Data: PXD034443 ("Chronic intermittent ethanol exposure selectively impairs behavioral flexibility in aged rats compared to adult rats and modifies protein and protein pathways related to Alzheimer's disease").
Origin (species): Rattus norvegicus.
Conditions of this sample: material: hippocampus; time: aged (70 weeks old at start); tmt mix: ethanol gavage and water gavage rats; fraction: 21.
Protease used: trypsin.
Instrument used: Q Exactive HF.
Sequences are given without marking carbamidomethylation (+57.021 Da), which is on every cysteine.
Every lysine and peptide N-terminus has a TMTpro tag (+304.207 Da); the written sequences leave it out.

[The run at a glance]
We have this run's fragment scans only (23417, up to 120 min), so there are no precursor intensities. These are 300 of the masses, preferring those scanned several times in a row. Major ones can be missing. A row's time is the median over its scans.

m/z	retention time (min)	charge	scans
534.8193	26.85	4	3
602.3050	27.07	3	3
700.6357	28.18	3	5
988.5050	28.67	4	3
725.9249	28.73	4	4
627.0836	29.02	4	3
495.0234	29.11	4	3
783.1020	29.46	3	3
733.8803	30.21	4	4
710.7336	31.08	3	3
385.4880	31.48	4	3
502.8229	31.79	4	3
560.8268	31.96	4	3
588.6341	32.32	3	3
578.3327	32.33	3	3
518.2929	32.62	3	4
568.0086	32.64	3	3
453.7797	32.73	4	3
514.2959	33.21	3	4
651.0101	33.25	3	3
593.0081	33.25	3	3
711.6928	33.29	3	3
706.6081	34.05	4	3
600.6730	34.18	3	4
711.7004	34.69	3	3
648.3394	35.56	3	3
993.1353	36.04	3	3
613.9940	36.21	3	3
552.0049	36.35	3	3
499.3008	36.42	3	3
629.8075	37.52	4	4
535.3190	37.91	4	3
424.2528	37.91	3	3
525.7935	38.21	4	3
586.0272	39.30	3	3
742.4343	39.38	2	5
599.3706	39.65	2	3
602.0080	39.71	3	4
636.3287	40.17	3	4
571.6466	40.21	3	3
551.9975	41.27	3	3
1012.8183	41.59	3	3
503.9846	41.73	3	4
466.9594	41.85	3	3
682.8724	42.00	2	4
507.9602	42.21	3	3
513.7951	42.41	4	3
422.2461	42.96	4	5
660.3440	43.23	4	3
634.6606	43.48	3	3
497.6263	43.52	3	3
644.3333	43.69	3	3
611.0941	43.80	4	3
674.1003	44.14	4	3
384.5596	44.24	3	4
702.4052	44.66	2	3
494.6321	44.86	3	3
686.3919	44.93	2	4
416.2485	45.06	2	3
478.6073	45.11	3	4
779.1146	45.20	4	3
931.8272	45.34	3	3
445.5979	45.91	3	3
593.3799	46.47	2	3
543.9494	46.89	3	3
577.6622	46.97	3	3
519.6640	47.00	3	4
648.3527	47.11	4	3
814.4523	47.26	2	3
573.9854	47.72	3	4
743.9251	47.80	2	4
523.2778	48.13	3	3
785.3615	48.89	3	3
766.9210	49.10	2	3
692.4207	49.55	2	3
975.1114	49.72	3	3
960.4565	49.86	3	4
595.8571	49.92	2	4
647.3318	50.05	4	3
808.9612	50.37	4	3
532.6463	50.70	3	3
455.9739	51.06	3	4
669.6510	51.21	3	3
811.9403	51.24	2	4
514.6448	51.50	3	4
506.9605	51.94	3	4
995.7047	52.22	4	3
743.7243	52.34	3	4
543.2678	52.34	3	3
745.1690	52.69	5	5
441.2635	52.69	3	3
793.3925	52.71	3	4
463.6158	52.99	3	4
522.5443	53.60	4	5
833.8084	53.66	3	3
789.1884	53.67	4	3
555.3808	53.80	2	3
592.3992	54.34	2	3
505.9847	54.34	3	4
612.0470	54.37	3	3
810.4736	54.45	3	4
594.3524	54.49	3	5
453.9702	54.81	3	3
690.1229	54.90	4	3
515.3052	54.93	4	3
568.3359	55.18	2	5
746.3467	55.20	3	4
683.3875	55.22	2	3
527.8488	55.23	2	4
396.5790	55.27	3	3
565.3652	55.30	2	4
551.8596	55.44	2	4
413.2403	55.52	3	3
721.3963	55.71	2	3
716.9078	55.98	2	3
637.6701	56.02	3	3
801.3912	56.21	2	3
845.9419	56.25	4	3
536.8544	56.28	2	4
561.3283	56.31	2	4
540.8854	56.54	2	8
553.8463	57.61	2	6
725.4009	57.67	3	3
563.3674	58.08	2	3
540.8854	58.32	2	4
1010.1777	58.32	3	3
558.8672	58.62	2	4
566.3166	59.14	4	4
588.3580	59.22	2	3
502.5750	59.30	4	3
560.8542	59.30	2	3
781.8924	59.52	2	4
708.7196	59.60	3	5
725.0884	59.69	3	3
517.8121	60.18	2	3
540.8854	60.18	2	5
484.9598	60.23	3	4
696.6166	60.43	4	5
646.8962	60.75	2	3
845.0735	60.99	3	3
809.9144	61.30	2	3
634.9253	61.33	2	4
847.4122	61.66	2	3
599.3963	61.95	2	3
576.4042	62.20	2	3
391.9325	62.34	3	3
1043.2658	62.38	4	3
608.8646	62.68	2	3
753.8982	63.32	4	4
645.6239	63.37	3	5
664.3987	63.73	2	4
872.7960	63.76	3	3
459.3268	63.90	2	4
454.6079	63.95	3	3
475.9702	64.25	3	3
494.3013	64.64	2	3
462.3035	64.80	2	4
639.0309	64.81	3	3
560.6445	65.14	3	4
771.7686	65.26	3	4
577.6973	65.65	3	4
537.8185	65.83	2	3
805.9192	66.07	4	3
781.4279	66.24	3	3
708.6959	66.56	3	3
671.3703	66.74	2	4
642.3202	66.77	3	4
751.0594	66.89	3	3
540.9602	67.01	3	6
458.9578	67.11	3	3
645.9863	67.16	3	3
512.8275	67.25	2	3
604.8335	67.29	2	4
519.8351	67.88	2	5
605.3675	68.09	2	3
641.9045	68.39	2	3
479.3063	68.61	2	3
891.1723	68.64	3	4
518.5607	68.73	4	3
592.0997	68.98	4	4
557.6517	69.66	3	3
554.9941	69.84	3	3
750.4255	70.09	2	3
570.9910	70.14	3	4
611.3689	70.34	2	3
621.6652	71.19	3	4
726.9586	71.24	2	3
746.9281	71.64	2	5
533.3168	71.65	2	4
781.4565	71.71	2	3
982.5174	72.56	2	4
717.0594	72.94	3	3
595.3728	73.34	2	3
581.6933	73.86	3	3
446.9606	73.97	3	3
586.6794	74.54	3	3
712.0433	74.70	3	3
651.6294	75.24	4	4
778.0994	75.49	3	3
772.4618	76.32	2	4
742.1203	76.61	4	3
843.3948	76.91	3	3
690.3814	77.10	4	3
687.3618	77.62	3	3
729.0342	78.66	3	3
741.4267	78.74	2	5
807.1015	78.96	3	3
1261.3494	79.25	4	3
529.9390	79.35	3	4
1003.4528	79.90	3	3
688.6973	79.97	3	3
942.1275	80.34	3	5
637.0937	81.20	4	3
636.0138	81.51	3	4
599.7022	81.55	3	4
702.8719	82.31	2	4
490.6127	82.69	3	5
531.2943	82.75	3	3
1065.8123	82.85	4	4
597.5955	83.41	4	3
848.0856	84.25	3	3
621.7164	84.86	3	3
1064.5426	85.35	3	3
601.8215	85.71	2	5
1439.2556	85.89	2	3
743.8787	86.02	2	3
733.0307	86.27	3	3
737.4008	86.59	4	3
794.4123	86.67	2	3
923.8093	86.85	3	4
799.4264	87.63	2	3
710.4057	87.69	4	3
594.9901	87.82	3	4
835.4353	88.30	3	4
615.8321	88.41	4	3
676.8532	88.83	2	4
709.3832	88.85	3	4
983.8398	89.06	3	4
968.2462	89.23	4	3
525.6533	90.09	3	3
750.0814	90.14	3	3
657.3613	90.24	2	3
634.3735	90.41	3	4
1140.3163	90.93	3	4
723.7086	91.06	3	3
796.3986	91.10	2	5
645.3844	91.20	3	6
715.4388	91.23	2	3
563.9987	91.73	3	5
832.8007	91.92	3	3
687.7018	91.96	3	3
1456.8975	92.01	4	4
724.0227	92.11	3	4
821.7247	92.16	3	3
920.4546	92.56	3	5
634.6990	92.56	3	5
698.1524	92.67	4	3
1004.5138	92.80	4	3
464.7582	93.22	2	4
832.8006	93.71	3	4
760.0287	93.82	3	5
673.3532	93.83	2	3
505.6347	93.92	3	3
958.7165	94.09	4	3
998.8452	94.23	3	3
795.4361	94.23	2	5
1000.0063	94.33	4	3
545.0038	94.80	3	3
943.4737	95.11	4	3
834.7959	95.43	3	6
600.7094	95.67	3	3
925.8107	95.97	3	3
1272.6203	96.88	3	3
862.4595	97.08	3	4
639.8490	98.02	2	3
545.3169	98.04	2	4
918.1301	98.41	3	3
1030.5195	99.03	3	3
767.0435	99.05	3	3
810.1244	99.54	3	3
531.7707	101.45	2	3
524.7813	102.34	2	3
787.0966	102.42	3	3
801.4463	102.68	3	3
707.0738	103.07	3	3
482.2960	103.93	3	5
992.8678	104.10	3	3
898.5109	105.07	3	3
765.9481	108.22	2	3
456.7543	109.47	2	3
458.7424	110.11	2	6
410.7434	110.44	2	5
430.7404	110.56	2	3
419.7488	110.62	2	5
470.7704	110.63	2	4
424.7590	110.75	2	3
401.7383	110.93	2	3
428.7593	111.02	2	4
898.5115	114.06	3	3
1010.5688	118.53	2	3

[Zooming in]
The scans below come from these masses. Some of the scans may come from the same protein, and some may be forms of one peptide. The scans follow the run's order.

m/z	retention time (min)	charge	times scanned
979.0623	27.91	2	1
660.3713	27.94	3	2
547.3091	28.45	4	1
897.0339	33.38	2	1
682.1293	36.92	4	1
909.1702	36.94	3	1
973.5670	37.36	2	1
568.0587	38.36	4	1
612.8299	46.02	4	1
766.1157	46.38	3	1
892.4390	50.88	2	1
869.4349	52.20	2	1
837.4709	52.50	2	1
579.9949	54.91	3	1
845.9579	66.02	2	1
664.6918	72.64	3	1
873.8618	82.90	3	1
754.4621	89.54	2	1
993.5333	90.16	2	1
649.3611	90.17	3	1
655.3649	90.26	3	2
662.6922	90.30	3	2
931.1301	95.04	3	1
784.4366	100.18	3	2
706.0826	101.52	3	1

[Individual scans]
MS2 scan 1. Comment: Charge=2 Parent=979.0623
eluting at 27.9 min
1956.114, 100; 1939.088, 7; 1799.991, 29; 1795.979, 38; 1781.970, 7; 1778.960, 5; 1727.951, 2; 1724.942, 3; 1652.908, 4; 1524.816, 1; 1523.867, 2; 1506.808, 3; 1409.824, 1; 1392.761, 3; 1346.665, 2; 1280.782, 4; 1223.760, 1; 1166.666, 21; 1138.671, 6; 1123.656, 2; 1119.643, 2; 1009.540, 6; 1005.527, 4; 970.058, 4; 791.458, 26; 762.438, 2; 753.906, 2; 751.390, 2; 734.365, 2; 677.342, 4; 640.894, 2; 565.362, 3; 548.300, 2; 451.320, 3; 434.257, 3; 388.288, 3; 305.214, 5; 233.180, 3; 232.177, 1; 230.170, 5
Best hit: ENEGKPENK (confidence 99%)
Protein: Transcription elongation factor A like 5 (Tceal5, M0RDJ7)
Annotation:
y1 +K: 451.320
y2 +N: 565.362
y4 +PE: 791.458
y5 +K: 1223.760
y6 +G: 1280.782
y6(2+): 640.894
y7 +E: 1409.824
y8 +N: 1523.867
y8(2+): 762.438
b1 +E: 434.257
b2 +N: 548.300
b3 +E: 677.342
b4 +G: 734.365
b5 +K: 1166.666
b7 +PE: 1392.761
b8 +N: 1506.808
b8(2+): 753.906
a5: 1138.671
precursor-H2O(2+): 970.058
intact tag: 305.214

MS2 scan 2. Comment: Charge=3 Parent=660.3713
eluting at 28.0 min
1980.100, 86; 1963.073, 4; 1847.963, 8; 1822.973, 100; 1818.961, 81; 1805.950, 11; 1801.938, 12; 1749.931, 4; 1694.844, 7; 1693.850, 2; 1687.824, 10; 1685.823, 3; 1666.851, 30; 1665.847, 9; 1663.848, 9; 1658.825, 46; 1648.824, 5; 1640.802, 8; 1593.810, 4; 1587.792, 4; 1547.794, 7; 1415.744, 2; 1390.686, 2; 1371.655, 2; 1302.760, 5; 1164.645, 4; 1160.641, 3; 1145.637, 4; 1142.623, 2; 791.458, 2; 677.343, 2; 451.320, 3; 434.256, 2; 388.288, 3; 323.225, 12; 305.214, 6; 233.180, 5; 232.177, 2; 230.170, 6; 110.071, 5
Best hit: unknown

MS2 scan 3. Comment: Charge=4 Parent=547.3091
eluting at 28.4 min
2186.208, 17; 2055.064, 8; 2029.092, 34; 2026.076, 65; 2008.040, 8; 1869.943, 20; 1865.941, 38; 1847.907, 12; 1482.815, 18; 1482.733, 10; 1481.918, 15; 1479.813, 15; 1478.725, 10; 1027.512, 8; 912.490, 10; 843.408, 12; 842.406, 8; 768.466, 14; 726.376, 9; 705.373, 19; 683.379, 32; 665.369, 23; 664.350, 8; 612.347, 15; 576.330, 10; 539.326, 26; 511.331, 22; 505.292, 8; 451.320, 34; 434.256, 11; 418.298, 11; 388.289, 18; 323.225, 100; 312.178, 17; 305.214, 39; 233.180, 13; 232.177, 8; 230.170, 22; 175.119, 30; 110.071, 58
Best hit: not identified

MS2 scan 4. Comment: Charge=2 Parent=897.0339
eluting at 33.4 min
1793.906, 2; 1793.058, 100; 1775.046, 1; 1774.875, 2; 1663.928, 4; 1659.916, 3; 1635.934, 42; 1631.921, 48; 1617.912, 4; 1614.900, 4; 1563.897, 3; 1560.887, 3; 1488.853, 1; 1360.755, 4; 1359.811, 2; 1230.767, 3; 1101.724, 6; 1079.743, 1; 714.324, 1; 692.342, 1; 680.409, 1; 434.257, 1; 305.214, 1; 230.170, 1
Best hit: EEEPVKK + a sodium ion in place of a proton (+21.982 Da) (site open) (confidence 40%); alternatively anything else (confidence 60%)
Protein: Heterogeneous nuclear ribonucleoprotein D0 (Hnrnpd, Q9JJ54), if the peptide is right
Annotation:
y4: 1079.743
y5 +E[+21.9819]: 1230.767
y6 +E: 1359.811
y6(2+): 680.409
b1 +E: 434.257
b3 +EE[+21.9819]: 714.324
precursor: 1793.058
intact tag: 305.214

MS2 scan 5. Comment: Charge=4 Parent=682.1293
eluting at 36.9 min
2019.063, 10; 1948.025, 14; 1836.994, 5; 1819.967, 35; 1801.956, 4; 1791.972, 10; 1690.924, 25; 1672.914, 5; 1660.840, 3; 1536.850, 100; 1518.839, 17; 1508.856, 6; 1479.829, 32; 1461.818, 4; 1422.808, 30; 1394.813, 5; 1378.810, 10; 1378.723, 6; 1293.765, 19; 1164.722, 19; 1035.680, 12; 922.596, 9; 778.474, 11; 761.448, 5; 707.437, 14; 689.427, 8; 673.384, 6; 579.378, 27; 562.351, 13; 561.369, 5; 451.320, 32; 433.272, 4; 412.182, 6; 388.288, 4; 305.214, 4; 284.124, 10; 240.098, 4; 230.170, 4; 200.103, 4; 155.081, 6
Best hit: QGKLEEEGGPGEQAQQK (confidence 99%)
Protein: Transcription elongation factor A like 5 (Tceal5, M0RDJ7)
Annotation:
y1 +K: 451.320
y2 +Q: 579.378
y3 +Q: 707.437
y4 +A: 778.474
b1 +Q: 433.272
b3 +GK: 922.596
b4 +L: 1035.680
b5 +E: 1164.722
b6 +E: 1293.765
b7 +E: 1422.808
b8 +G: 1479.829
b9 +G: 1536.850
b11 +PG: 1690.924
b12 +E: 1819.967
b13 +Q: 1948.025
b14 +A: 2019.063
y2-H2O: 561.369
y2-NH3: 562.351
y3-H2O: 689.427
y4-NH3: 761.448
b8-H2O: 1461.818
b9-H2O: 1518.839
b11-H2O: 1672.914
b12-H2O: 1801.956
a7: 1394.813
a9: 1508.856
a12: 1791.972
int. GP: 155.081
int. QA: 200.103
int. PGE: 284.124
int. PGEQ: 412.182
intact tag: 305.214

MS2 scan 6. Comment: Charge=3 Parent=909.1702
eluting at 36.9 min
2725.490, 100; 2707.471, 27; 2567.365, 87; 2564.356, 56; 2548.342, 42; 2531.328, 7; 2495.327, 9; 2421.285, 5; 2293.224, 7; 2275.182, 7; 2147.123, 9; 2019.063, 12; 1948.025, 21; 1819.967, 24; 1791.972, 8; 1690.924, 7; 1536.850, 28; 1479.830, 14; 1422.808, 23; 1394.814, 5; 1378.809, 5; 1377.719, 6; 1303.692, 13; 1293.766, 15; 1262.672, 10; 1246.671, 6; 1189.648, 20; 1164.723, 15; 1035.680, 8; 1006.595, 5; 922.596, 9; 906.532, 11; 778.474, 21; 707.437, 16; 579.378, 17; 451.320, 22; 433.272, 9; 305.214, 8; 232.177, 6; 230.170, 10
The same neutral mass as scan 5, at another charge and at about the same time. Shared peaks include scan 5's b11, b12, b13, b14, y1, y2, y3 and y4.
Best hit: QGKLEEEGGPGEQAQQK (confidence 99%)
Protein: Transcription elongation factor A like 5 (Tceal5, M0RDJ7)
Annotation:
y1 +K: 451.320
y2 +Q: 579.378
y3 +Q: 707.437
y4 +A: 778.474
y5 +Q: 906.532
y8 +PGE: 1189.648
y9 +G: 1246.671
y10 +G: 1303.692
y16: 2293.224
b1 +Q: 433.272
b3 +GK: 922.596
b4 +L: 1035.680
b5 +E: 1164.723
b6 +E: 1293.766
b7 +E: 1422.808
b8 +G: 1479.830
b9 +G: 1536.850
b11 +PG: 1690.924
b12 +E: 1819.967
b13 +Q: 1948.025
b14 +A: 2019.063
b15 +Q: 2147.123
b16 +Q: 2275.182
a7: 1394.814
a12: 1791.972
precursor: 2725.490
intact tag: 305.214

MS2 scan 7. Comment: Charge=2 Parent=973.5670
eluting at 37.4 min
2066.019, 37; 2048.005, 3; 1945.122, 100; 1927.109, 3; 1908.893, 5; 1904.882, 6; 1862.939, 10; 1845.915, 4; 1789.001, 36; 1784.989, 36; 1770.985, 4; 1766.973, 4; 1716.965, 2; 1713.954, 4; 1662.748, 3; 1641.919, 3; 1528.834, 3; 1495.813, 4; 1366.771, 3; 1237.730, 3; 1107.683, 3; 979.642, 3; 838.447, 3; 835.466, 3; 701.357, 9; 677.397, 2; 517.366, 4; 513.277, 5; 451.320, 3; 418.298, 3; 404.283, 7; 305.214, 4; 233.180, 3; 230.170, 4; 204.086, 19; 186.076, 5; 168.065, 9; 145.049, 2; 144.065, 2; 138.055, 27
Best hit: IEKEEEEK (confidence 90%)
Protein: Golgi resident protein GCP60 (Acbd3, A6JGH4)
Annotation:
y1 +K: 451.320
y4 +EEE: 838.447
y7 +EKE: 1528.834
b1 +I: 418.298
b3 +EK: 979.642
b5 +EE: 1237.730
b6 +E: 1366.771
b7 +E: 1495.813
intact tag: 305.214

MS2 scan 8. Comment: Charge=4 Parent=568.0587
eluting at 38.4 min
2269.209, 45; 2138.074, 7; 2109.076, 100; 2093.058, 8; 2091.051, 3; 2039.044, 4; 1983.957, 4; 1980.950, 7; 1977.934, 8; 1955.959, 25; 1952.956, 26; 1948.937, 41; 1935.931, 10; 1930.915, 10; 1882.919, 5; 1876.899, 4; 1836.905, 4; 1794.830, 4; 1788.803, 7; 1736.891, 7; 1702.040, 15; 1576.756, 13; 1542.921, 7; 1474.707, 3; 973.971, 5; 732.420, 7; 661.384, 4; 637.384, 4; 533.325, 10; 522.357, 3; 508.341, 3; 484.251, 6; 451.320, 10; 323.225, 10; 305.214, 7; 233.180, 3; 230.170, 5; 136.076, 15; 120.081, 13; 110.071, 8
Best hit: IDASKNEEDEGK + a sodium ion in place of a proton (+21.982 Da) (site open) (confidence 40%); alternatively anything else (confidence 60%)
Protein: a variant or close relative of Heterogeneous nuclear ribonucleoprotein D0 (Hnrnpd, Q9JJ54), if the peptide is right
Annotation:
y1 +K: 451.320
y2 +G: 508.341
y3 +E: 637.384
y10: 1736.891
b2 +ID: 533.325
precursor: 2269.209
intact tag: 305.214

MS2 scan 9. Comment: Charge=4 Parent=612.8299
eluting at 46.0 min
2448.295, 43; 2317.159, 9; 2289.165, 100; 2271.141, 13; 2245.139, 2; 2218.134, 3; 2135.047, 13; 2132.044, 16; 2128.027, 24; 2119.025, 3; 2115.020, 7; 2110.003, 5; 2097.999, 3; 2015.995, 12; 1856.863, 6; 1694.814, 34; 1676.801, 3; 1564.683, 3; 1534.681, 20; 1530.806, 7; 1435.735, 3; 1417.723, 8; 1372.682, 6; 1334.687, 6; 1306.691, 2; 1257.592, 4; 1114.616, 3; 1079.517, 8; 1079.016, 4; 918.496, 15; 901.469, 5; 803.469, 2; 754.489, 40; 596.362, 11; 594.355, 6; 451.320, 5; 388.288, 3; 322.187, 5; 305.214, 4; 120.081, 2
Best hit: NLRDDISSETSGDFRK (confidence 90%)
Protein: Annexin A3 (Anxa3, P14669)
Annotation:
y1 +K: 451.320
y3 +FR: 754.489
y7: 1114.616
y10 +SSE: 1417.723
y11 +I: 1530.806
b4: 803.469
b5 +D: 918.496
b9: 1334.687
b10 +T: 1435.735
b13 +SGD: 1694.814
b5-NH3: 901.469
b13-H2O: 1676.801
a9: 1306.691
precursor: 2448.295
F immonium: 120.081
intact tag: 305.214

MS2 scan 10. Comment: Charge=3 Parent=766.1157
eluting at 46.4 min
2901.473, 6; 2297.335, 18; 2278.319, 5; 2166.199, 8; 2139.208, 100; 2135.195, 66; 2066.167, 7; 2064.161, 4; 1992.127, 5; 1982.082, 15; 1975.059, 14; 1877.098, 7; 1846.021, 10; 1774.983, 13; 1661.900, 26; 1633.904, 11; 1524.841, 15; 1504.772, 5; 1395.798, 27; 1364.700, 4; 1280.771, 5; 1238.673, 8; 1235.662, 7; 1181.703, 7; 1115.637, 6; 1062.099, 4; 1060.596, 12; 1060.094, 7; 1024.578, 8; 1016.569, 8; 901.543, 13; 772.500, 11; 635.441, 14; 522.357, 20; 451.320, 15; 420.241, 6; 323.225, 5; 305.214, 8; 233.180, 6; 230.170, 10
Best hit: DESLKVDEHLAK (confidence 99%)
Protein: Annexin A3 (Anxa3, P14669)
Annotation:
y1 +K: 451.320
y2 +A: 522.357
y3 +L: 635.441
y4 +H: 772.500
y5 +E: 901.543
y6 +D: 1016.569
y7 +V: 1115.637
y11: 1877.098
b1 +D: 420.241
b5: 1181.703
b6 +V: 1280.771
b7 +D: 1395.798
b8 +E: 1524.841
b9 +H: 1661.900
b10 +L: 1774.983
b11 +A: 1846.021
a9: 1633.904
intact tag: 305.214

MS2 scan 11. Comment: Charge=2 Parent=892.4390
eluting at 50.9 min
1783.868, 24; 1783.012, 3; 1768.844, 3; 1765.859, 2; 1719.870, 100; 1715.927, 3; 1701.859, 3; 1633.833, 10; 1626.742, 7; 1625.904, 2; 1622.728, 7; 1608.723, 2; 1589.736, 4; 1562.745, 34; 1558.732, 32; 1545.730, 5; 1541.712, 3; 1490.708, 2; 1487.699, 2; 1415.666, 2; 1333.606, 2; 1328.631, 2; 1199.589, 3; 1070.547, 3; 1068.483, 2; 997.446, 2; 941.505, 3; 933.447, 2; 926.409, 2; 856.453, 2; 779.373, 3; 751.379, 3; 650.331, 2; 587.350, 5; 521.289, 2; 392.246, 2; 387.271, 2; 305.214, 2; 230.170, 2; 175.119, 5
Best hit: SEEEM[+15.9949]AAEAEVLR (confidence 90%)
Protein: Bis(5'-adenosyl)-triphosphatase (Fhit, Q9JIX3)
Annotation:
y1 +R: 175.119
y3 +VL: 387.271
y5 +AE: 587.350
b1 +S: 392.246
b2 +E: 521.289
b3 +E: 650.331
b4 +E: 779.373
b5 +M[+15.9949]: 926.409
b6 +A: 997.446
b7 +A: 1068.483
y9-CH4SO: 941.505
y10-CH4SO: 1070.547
y11-CH4SO: 1199.589
y12-CH4SO: 1328.631
b6-CH4SO: 933.447
b10-CH4SO: 1333.606
a4: 751.379
precursor: 1783.868
intact tag: 305.214

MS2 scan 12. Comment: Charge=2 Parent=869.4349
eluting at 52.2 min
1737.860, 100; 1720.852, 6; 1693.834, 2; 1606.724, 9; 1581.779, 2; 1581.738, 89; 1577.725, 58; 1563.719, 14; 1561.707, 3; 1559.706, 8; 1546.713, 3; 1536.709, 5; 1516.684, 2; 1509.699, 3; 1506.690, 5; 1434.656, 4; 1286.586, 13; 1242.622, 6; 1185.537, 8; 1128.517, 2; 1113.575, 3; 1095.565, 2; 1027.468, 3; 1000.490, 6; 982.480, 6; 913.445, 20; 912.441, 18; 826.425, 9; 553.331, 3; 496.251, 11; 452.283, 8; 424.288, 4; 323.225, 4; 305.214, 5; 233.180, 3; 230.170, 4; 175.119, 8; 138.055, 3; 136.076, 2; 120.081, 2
Best hit: FTGTDSSIEYSAR (confidence 99%)
Protein: Sorting nexin-16 (Snx16, P57769)
Annotation:
y1 +R: 175.119
y4 +YSA: 496.251
y8: 912.441
y9 +D: 1027.468
y10 +T: 1128.517
y11 +G: 1185.537
y12 +T: 1286.586
b1 +F: 452.283
b2 +T: 553.331
b5 +GTD: 826.425
b7 +SS: 1000.490
b8 +I: 1113.575
b9 +E: 1242.622
b7-H2O: 982.480
b8-H2O: 1095.565
a1: 424.288
precursor: 1737.860
F immonium: 120.081
Y immonium: 136.076
intact tag: 305.214
y8 iso1: 913.445

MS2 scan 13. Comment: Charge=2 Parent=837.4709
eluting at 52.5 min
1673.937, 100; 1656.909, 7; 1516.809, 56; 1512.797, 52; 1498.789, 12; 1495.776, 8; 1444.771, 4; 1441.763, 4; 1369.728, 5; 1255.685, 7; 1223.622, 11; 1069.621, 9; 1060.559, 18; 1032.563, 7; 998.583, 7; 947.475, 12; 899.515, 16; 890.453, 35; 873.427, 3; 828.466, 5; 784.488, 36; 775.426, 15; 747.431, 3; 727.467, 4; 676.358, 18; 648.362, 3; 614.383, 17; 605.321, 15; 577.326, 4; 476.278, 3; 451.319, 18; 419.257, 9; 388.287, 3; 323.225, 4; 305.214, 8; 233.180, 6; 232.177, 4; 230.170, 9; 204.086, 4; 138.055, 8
Best hit: NGEAVDGLYK (confidence 99%)
Protein: Dihydroorotate dehydrogenase (quinone), mitochondrial (Dhodh, Q63707)
Annotation:
y1 +K: 451.319
y2 +Y: 614.383
y3 +L: 727.467
y4 +G: 784.488
y5 +D: 899.515
y6 +V: 998.583
y7 +A: 1069.621
y9 +GE: 1255.685
b1 +N: 419.257
b2 +G: 476.278
b3 +E: 605.321
b4 +A: 676.358
b5 +V: 775.426
b6 +D: 890.453
b7 +G: 947.475
b8 +L: 1060.559
b9 +Y: 1223.622
b6-NH3: 873.427
a3: 577.326
a4: 648.362
a5: 747.431
a8: 1032.563
precursor-H2O(2+): 828.466
precursor: 1673.937
intact tag: 305.214

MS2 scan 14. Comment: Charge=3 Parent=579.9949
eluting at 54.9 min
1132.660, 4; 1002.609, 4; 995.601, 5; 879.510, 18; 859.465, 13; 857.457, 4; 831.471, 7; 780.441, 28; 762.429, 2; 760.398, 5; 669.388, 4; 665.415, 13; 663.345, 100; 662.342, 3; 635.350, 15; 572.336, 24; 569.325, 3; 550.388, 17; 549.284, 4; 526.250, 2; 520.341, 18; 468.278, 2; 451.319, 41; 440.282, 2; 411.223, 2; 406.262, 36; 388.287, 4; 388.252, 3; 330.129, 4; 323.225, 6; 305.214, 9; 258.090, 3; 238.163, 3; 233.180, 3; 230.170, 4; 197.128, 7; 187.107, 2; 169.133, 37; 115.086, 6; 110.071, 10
Best hit: TPCPVVDDVK (confidence 99%)
Protein: RCG46046 (Astn1, A6ID38)
Annotation:
y1 +K: 451.319
y2 +V: 550.388
y3 +D: 665.415
y4 +D: 780.441
y5 +V: 879.510
b1 +T: 406.262
b3 +PC: 663.345
b4 +P: 760.398
b5 +V: 859.465
y4-H2O: 762.429
a3: 635.350
a5: 831.471
int. PV-CO: 169.133
int. PV: 197.128
int. PC: 258.090
int. VDD: 330.129
int. PVVD: 411.223
int. PVVDD: 526.250
intact tag: 305.214

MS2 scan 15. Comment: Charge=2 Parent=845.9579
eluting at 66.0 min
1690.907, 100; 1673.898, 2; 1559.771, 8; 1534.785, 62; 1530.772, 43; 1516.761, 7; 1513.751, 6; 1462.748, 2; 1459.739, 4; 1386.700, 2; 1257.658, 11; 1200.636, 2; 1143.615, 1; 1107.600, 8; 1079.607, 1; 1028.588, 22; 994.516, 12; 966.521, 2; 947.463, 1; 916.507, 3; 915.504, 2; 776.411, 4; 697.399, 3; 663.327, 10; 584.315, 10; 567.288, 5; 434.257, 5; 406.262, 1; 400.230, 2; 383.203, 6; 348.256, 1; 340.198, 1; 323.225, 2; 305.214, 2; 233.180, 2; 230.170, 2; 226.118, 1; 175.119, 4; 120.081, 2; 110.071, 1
Best hit: EGGDIAFIPSPQR (confidence 99%)
Protein: Voltage-dependent L-type calcium channel subunit beta-3 (Cacnb3, P54287)
Annotation:
y1 +R: 175.119
y3 +PQ: 400.230
y5 +PS: 584.315
y6 +I: 697.399
y8 +AF: 915.504
y9 +I: 1028.588
y10 +D: 1143.615
y11 +G: 1200.636
y12 +G: 1257.658
b1 +E: 434.257
b4 +GGD: 663.327
b5 +I: 776.411
b7 +AF: 994.516
b8 +I: 1107.600
y3-NH3: 383.203
y5-NH3: 567.288
y6-H2O(2+): 340.198
a1: 406.262
a7: 966.521
a8: 1079.607
precursor: 1690.907
F immonium: 120.081
intact tag: 305.214

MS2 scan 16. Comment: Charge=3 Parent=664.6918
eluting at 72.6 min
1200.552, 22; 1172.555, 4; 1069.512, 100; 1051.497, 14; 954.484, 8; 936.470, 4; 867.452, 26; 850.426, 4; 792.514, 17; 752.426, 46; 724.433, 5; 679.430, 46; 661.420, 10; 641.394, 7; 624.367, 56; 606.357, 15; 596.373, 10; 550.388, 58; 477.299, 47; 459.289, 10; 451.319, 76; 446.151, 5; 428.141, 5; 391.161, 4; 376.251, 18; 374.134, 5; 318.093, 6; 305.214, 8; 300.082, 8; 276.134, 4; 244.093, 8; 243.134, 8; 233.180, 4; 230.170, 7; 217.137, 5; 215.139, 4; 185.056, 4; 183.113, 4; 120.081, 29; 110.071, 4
Best hit: ATFQDSDMLEVK (confidence 99%)
Protein: Dihydroorotate dehydrogenase (quinone), mitochondrial (Dhodh, Q63707)
Annotation:
y1 +K: 451.319
y2 +V: 550.388
y3 +E: 679.430
y4 +L: 792.514
b1 +A: 376.251
b2 +T: 477.299
b3 +F: 624.367
b4 +Q: 752.426
b5 +D: 867.452
b6 +S: 954.484
b7 +D: 1069.512
b8 +M: 1200.552
y3-H2O: 661.420
b2-H2O: 459.289
b3-H2O: 606.357
b5-NH3: 850.426
b6-H2O: 936.470
b7-H2O: 1051.497
a3: 596.373
a4: 724.433
a8: 1172.555
int. LE-CO: 215.139
int. LE: 243.134
int. QD: 244.093
int. FQ: 276.134
int. DSD-H2O: 300.082
int. DSD: 318.093
int. FQD: 391.161
int. QDSD: 446.151
F immonium: 120.081
intact tag: 305.214

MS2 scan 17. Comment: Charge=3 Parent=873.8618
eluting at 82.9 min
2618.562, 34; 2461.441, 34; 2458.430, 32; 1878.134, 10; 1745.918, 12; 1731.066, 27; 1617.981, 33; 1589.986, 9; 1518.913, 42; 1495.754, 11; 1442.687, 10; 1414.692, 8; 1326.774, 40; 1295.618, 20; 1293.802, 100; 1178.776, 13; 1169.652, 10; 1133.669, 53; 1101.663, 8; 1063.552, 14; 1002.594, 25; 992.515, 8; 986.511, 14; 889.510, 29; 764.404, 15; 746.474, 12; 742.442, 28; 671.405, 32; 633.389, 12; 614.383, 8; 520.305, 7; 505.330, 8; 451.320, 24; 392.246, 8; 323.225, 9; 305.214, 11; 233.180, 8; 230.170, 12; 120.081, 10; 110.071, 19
Best hit: SQLLKDPQVLFAGYK (confidence 99%)
Protein: Polymerase (RNA) II (DNA directed) polypeptide J (Predicted) (Polr2j, A6J085)
Annotation:
y1 +K: 451.320
y2 +Y: 614.383
y3 +G: 671.405
y4 +A: 742.442
y5 +F: 889.510
y6 +L: 1002.594
y7 +V: 1101.663
y9 +PQ: 1326.774
b1 +S: 392.246
b2 +Q: 520.305
b3 +L: 633.389
b4 +L: 746.474
b5 +K: 1178.776
b6 +D: 1293.802
b8 +PQ: 1518.913
b9 +V: 1617.981
b10 +L: 1731.066
b11 +F: 1878.134
a9: 1589.986
F immonium: 120.081
intact tag: 305.214

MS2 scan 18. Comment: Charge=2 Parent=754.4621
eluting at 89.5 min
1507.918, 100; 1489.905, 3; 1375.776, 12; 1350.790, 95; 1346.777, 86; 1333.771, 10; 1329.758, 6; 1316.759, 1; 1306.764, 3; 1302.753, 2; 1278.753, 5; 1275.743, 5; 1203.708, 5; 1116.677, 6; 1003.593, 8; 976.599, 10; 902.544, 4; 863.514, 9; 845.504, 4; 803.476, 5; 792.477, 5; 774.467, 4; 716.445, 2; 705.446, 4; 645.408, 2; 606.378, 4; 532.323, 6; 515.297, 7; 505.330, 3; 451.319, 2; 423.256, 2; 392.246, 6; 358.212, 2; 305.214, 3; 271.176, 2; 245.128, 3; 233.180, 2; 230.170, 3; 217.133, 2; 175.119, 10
Best hit: SITVSALPFLR (confidence 99%)
Protein: RCG46046 (Astn1, A6ID38)
Annotation:
y1 +R: 175.119
y4 +PFL: 532.323
y5 +L: 645.408
y6 +A: 716.445
y7 +S: 803.476
y8 +V: 902.544
y9 +T: 1003.593
y10 +I: 1116.677
b1 +S: 392.246
b2 +I: 505.330
b3 +T: 606.378
b4 +V: 705.446
b5 +S: 792.477
b6 +A: 863.514
b7 +L: 976.599
y2-NH3: 271.176
y4-NH3: 515.297
b5-H2O: 774.467
b6-H2O: 845.504
precursor: 1507.918
int. LPF: 358.212
intact tag: 305.214

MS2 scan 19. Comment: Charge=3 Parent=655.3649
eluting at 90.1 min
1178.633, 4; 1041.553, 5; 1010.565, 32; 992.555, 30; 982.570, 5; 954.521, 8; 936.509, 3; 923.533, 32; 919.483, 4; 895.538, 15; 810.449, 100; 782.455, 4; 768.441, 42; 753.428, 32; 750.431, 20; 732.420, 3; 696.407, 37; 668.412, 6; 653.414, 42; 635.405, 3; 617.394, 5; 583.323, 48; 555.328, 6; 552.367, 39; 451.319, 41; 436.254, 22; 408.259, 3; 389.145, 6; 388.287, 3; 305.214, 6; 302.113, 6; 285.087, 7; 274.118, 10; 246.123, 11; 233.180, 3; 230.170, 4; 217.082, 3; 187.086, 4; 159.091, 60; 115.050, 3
Best hit: MFIGGLSWDTTK (confidence 99%)
Protein: Heterogeneous nuclear ribonucleoprotein D0 (Hnrnpd, Q9JJ54)
Annotation:
y1 +K: 451.319
y2 +T: 552.367
y3 +T: 653.414
y4 +D: 768.441
y5 +W: 954.521
y6 +S: 1041.553
b1 +M: 436.254
b2 +F: 583.323
b3 +I: 696.407
b4 +G: 753.428
b5 +G: 810.449
b6 +L: 923.533
b7 +S: 1010.565
y3-H2O: 635.405
y4-H2O: 750.431
y5-H2O: 936.509
b7-H2O: 992.555
b8-H2O: 1178.633
a1: 408.259
a2: 555.328
a3: 668.412
a5: 782.455
a6: 895.538
a7: 982.570
int. GG: 115.050
int. DT: 217.082
int. SW-CO: 246.123
int. SW: 274.118
int. WD: 302.113
int. SWD: 389.145
W immonium: 159.091
intact tag: 305.214

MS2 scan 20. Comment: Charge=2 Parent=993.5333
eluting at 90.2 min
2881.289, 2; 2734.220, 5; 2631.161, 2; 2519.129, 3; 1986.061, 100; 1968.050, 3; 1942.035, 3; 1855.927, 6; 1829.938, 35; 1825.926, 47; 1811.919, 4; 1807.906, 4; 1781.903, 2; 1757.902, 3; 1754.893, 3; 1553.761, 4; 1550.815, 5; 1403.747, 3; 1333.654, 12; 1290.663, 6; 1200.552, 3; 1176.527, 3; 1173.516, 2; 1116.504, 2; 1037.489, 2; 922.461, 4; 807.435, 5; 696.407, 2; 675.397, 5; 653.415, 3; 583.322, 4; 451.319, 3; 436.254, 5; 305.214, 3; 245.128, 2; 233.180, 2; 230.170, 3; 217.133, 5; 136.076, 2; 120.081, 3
Best hit: MFIGGLSWDTTK and a sodium ion in place of a proton (+21.982 Da), position not fixed by the fragments (confidence 40%); alternatively anything else (confidence 60%)
Protein: Heterogeneous nuclear ribonucleoprotein D0 (Hnrnpd, Q9JJ54), if the peptide is right
Annotation:
y1 +K: 451.319
y3 +TT: 653.415
y9: 1290.663
y10 +I: 1403.747
y11 +F: 1550.815
b1 +M: 436.254
b2 +F: 583.322
b3 +I: 696.407
b9: 1333.654
precursor: 1986.061
F immonium: 120.081
intact tag: 305.214

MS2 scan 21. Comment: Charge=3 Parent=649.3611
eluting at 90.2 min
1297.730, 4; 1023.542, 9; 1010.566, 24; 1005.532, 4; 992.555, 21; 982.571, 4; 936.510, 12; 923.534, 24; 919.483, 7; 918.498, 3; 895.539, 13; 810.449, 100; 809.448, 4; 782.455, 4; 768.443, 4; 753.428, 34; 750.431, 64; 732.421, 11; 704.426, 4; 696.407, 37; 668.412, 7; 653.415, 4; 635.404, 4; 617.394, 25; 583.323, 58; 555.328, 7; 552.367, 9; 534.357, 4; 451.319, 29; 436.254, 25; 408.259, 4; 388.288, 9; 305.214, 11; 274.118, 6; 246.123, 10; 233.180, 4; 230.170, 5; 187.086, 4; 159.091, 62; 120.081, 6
Relative to scan 19, this peptide measures about 18.01 Da lighter. Shared peaks include that scan's b3, b4, b5, b6, b7, y1, y2 and y3. Shifted by that mass: that scan's y4 to 750.431, y5 to 936.510, y6 to 1023.542.
Best hit: MFIGGLSWD[-18.0106]TTK (confidence 65%); alternatively MFIGGLSWDT[-18.0106]TK (confidence 20%); alternatively anything else (confidence 15%)
Protein: Heterogeneous nuclear ribonucleoprotein D0 (Hnrnpd, Q9JJ54)
Annotation (best match):
y1 +K: 451.319
y2 +T: 552.367
y3 +T: 653.415
y4 +D[-18.0106]: 750.431
y5 +W: 936.510
y6 +S: 1023.542
b1 +M: 436.254
b2 +F: 583.323
b3 +I: 696.407
b4 +G: 753.428
b5 +G: 810.449
b6 +L: 923.534
b7 +S: 1010.566
y2-H2O: 534.357
y3-H2O: 635.404
y4-H2O: 732.421
y5-H2O: 918.498
y5-NH3: 919.483
y6-H2O: 1005.532
b7-H2O: 992.555
a1: 408.259
a2: 555.328
a3: 668.412
a5: 782.455
a6: 895.539
a7: 982.571
int. SW-CO: 246.123
int. SW: 274.118
F immonium: 120.081
W immonium: 159.091
intact tag: 305.214

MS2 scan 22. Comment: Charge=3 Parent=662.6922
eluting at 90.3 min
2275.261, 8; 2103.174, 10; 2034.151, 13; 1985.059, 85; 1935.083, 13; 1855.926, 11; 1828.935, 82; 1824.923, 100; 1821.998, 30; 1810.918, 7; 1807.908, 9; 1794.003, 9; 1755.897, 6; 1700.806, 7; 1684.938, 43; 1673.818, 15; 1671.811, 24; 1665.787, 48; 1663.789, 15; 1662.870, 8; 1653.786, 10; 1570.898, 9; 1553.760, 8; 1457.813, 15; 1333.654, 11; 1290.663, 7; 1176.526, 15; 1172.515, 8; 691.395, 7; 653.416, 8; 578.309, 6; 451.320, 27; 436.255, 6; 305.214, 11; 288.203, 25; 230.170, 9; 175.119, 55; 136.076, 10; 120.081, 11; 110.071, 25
Best hit: MFIGGLSWDTTK with a sodium ion in place of a proton (+21.982 Da); the site is not settled (confidence 40%); alternatively anything else (confidence 60%)
Protein: Heterogeneous nuclear ribonucleoprotein D0 (Hnrnpd, Q9JJ54), if the peptide is right
Annotation:
y1 +K: 451.320
y3 +TT: 653.416
y9: 1290.663
b1 +M: 436.255
b9: 1333.654
F immonium: 120.081
intact tag: 305.214

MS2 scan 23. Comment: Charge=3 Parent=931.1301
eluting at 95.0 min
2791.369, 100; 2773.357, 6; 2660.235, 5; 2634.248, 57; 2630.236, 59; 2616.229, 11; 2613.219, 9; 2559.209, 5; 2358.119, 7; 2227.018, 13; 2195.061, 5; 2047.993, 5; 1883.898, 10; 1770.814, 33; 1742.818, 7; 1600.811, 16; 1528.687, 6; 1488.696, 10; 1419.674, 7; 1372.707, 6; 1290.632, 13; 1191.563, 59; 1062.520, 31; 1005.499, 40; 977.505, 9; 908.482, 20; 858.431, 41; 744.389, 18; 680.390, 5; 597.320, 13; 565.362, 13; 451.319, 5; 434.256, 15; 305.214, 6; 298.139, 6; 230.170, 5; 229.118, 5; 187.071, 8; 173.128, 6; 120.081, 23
Best hit: EYFGGFGEVESIELPMDNK, carrying a sodium ion in place of a proton (+21.982 Da) at an undetermined site (confidence 90%)
Protein: Heterogeneous nuclear ribonucleoprotein D0 (Hnrnpd, Q9JJ54)
Annotation:
y1 +K: 451.319
y2 +N: 565.362
y3 +D: 680.390
y5 +PM: 908.482
y9: 1372.707
y11 +VE: 1600.811
y16: 2047.993
y17 +F: 2195.061
y18 +Y: 2358.119
b1 +E: 434.256
b2 +Y: 597.320
b3 +F: 744.389
b5 +GG: 858.431
b6 +F: 1005.499
b7 +G: 1062.520
b8 +E: 1191.563
b9 +V: 1290.632
b10 +E: 1419.674
b13 +SIE[+21.9819]: 1770.814
b14 +L: 1883.898
b17 +PMD: 2227.018
b11-H2O: 1488.696
a6: 977.505
a13: 1742.818
precursor: 2791.369
int. GE: 187.071
int. EV: 229.118
F immonium: 120.081
intact tag: 305.214

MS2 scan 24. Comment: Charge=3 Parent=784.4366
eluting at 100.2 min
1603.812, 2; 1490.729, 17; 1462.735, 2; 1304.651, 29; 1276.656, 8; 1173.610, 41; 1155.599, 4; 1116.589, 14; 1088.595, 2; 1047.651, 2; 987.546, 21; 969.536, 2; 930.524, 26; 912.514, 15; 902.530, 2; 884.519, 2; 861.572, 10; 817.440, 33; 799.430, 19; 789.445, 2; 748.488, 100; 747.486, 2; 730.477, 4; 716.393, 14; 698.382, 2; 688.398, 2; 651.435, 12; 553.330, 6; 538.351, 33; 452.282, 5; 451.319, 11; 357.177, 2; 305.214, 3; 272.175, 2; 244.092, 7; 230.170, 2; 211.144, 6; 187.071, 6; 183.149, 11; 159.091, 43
Best hit: FTYTLGEGMWLPLSK (confidence 99%)
Protein: RCG46046 (Astn1, A6ID38)
Annotation:
y1 +K: 451.319
y2 +S: 538.351
y3 +L: 651.435
y4 +P: 748.488
y5 +L: 861.572
y6 +W: 1047.651
b1 +F: 452.282
b2 +T: 553.330
b3 +Y: 716.393
b4 +T: 817.440
b5 +L: 930.524
b6 +G: 987.546
b7 +E: 1116.589
b8 +G: 1173.610
b9 +M: 1304.651
b10 +W: 1490.729
b11 +L: 1603.812
y4-H2O: 730.477
b3-H2O: 698.382
b4-H2O: 799.430
b5-H2O: 912.514
b6-H2O: 969.536
b8-H2O: 1155.599
a3: 688.398
a4: 789.445
a5: 902.530
a7: 1088.595
a9: 1276.656
a10: 1462.735
int. LP-CO: 183.149
int. GE: 187.071
int. LP: 211.144
int. GEG: 244.092
int. LGEG: 357.177
W immonium: 159.091
intact tag: 305.214

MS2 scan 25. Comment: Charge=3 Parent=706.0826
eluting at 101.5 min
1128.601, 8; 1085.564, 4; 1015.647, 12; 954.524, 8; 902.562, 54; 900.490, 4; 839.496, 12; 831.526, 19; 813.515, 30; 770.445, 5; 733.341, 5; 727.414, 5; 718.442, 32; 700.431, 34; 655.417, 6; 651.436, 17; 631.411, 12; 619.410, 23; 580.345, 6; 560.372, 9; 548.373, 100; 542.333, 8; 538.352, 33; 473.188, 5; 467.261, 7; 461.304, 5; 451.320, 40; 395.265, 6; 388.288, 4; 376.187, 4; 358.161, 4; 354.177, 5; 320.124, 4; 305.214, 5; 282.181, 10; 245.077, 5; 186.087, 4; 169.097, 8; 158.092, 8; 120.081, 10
Best hit: GVVASIALFDGMLSK (confidence 99%)
Protein: Similar to expressed sequence AA407526 isoform a (Predicted) (Guf1, A6JD91)
Annotation:
y1 +K: 451.320
y2 +S: 538.352
y3 +L: 651.436
y5 +GM: 839.496
y6 +D: 954.524
b2 +GV: 461.304
b3 +V: 560.372
b4 +A: 631.411
b5 +S: 718.442
b6 +I: 831.526
b7 +A: 902.562
b8 +L: 1015.647
b5-H2O: 700.431
b6-H2O: 813.515
int. FDG: 320.124
int. LFD: 376.187
F immonium: 120.081
intact tag: 305.214

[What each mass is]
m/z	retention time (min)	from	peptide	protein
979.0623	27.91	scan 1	ENEGKPENK	Tceal5
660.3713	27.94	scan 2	unlabelled	-
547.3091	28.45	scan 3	unlabelled	-
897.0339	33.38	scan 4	EEEPVKK, carrying a sodium ion in place of a proton (+21.982 Da) at an undetermined site (only a guess)	Hnrnpd, if the peptide is right
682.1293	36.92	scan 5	QGKLEEEGGPGEQAQQK	Tceal5
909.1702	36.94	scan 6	QGKLEEEGGPGEQAQQK	Tceal5
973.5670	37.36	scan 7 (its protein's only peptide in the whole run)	IEKEEEEK	Acbd3 (rests on one peptide)
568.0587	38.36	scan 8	IDASKNEEDEGK and a sodium ion in place of a proton (+21.982 Da), position not fixed by the fragments (only a guess)	a variant or close relative of Hnrnpd, if the peptide is right
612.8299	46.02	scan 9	NLRDDISSETSGDFRK	Anxa3
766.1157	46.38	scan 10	DESLKVDEHLAK	Anxa3
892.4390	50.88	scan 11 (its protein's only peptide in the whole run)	SEEEM[+15.9949]AAEAEVLR	Fhit (rests on one peptide)
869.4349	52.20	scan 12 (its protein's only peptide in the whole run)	FTGTDSSIEYSAR	Snx16 (rests on one peptide)
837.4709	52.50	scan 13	NGEAVDGLYK	Dhodh
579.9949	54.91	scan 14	TPCPVVDDVK	Astn1
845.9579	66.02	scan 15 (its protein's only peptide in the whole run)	EGGDIAFIPSPQR	Cacnb3 (rests on one peptide)
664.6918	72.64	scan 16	ATFQDSDMLEVK	Dhodh
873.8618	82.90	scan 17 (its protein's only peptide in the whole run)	SQLLKDPQVLFAGYK	Polr2j (rests on one peptide)
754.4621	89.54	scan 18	SITVSALPFLR	Astn1
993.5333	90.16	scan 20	MFIGGLSWDTTK plus a sodium ion in place of a proton (+21.982 Da), site not determined (only a guess)	Hnrnpd, if the peptide is right
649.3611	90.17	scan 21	MFIGGLSWD[-18.0106]TTK (site uncertain)	Hnrnpd
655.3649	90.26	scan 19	MFIGGLSWDTTK	Hnrnpd
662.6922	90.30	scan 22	MFIGGLSWDTTK, carrying a sodium ion in place of a proton (+21.982 Da) at an undetermined site (only a guess)	Hnrnpd, if the peptide is right
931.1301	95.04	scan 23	EYFGGFGEVESIELPMDNK, carrying a sodium ion in place of a proton (+21.982 Da) at an undetermined site	Hnrnpd
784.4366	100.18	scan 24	FTYTLGEGMWLPLSK	Astn1
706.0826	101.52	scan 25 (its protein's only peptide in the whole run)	GVVASIALFDGMLSK	Guf1 (rests on one peptide)

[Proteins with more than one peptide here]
- Scans 1, 5 and 6: 2 peptides of Transcription elongation factor A like 5 (Tceal5, M0RDJ7). These scans cover residues 42-50 and 79-95 of its 235 residues.
- Scans 9 and 10: 2 peptides of Annexin A3 (Anxa3, P14669). These scans cover residues 140-155 and 166-177 of its 324 residues.
- Scans 13 and 16: 2 peptides of Dihydroorotate dehydrogenase (quinone), mitochondrial (Dhodh, Q63707). These scans cover residues 70-81 and 100-109 of its 395 residues.
- Scans 14, 18 and 24: 3 peptides of RCG46046 (Astn1, A6ID38). These scans cover residues 39-49, 542-556 and 1151-1160 of its 1302 residues.
- Scans 19, 21 and 23: 2 peptides of Heterogeneous nuclear ribonucleoprotein D0 (Hnrnpd, Q9JJ54). These scans cover residues 97-108 and 198-216 of its 353 residues. Scans 4, 8, 20 and 22 may belong here too.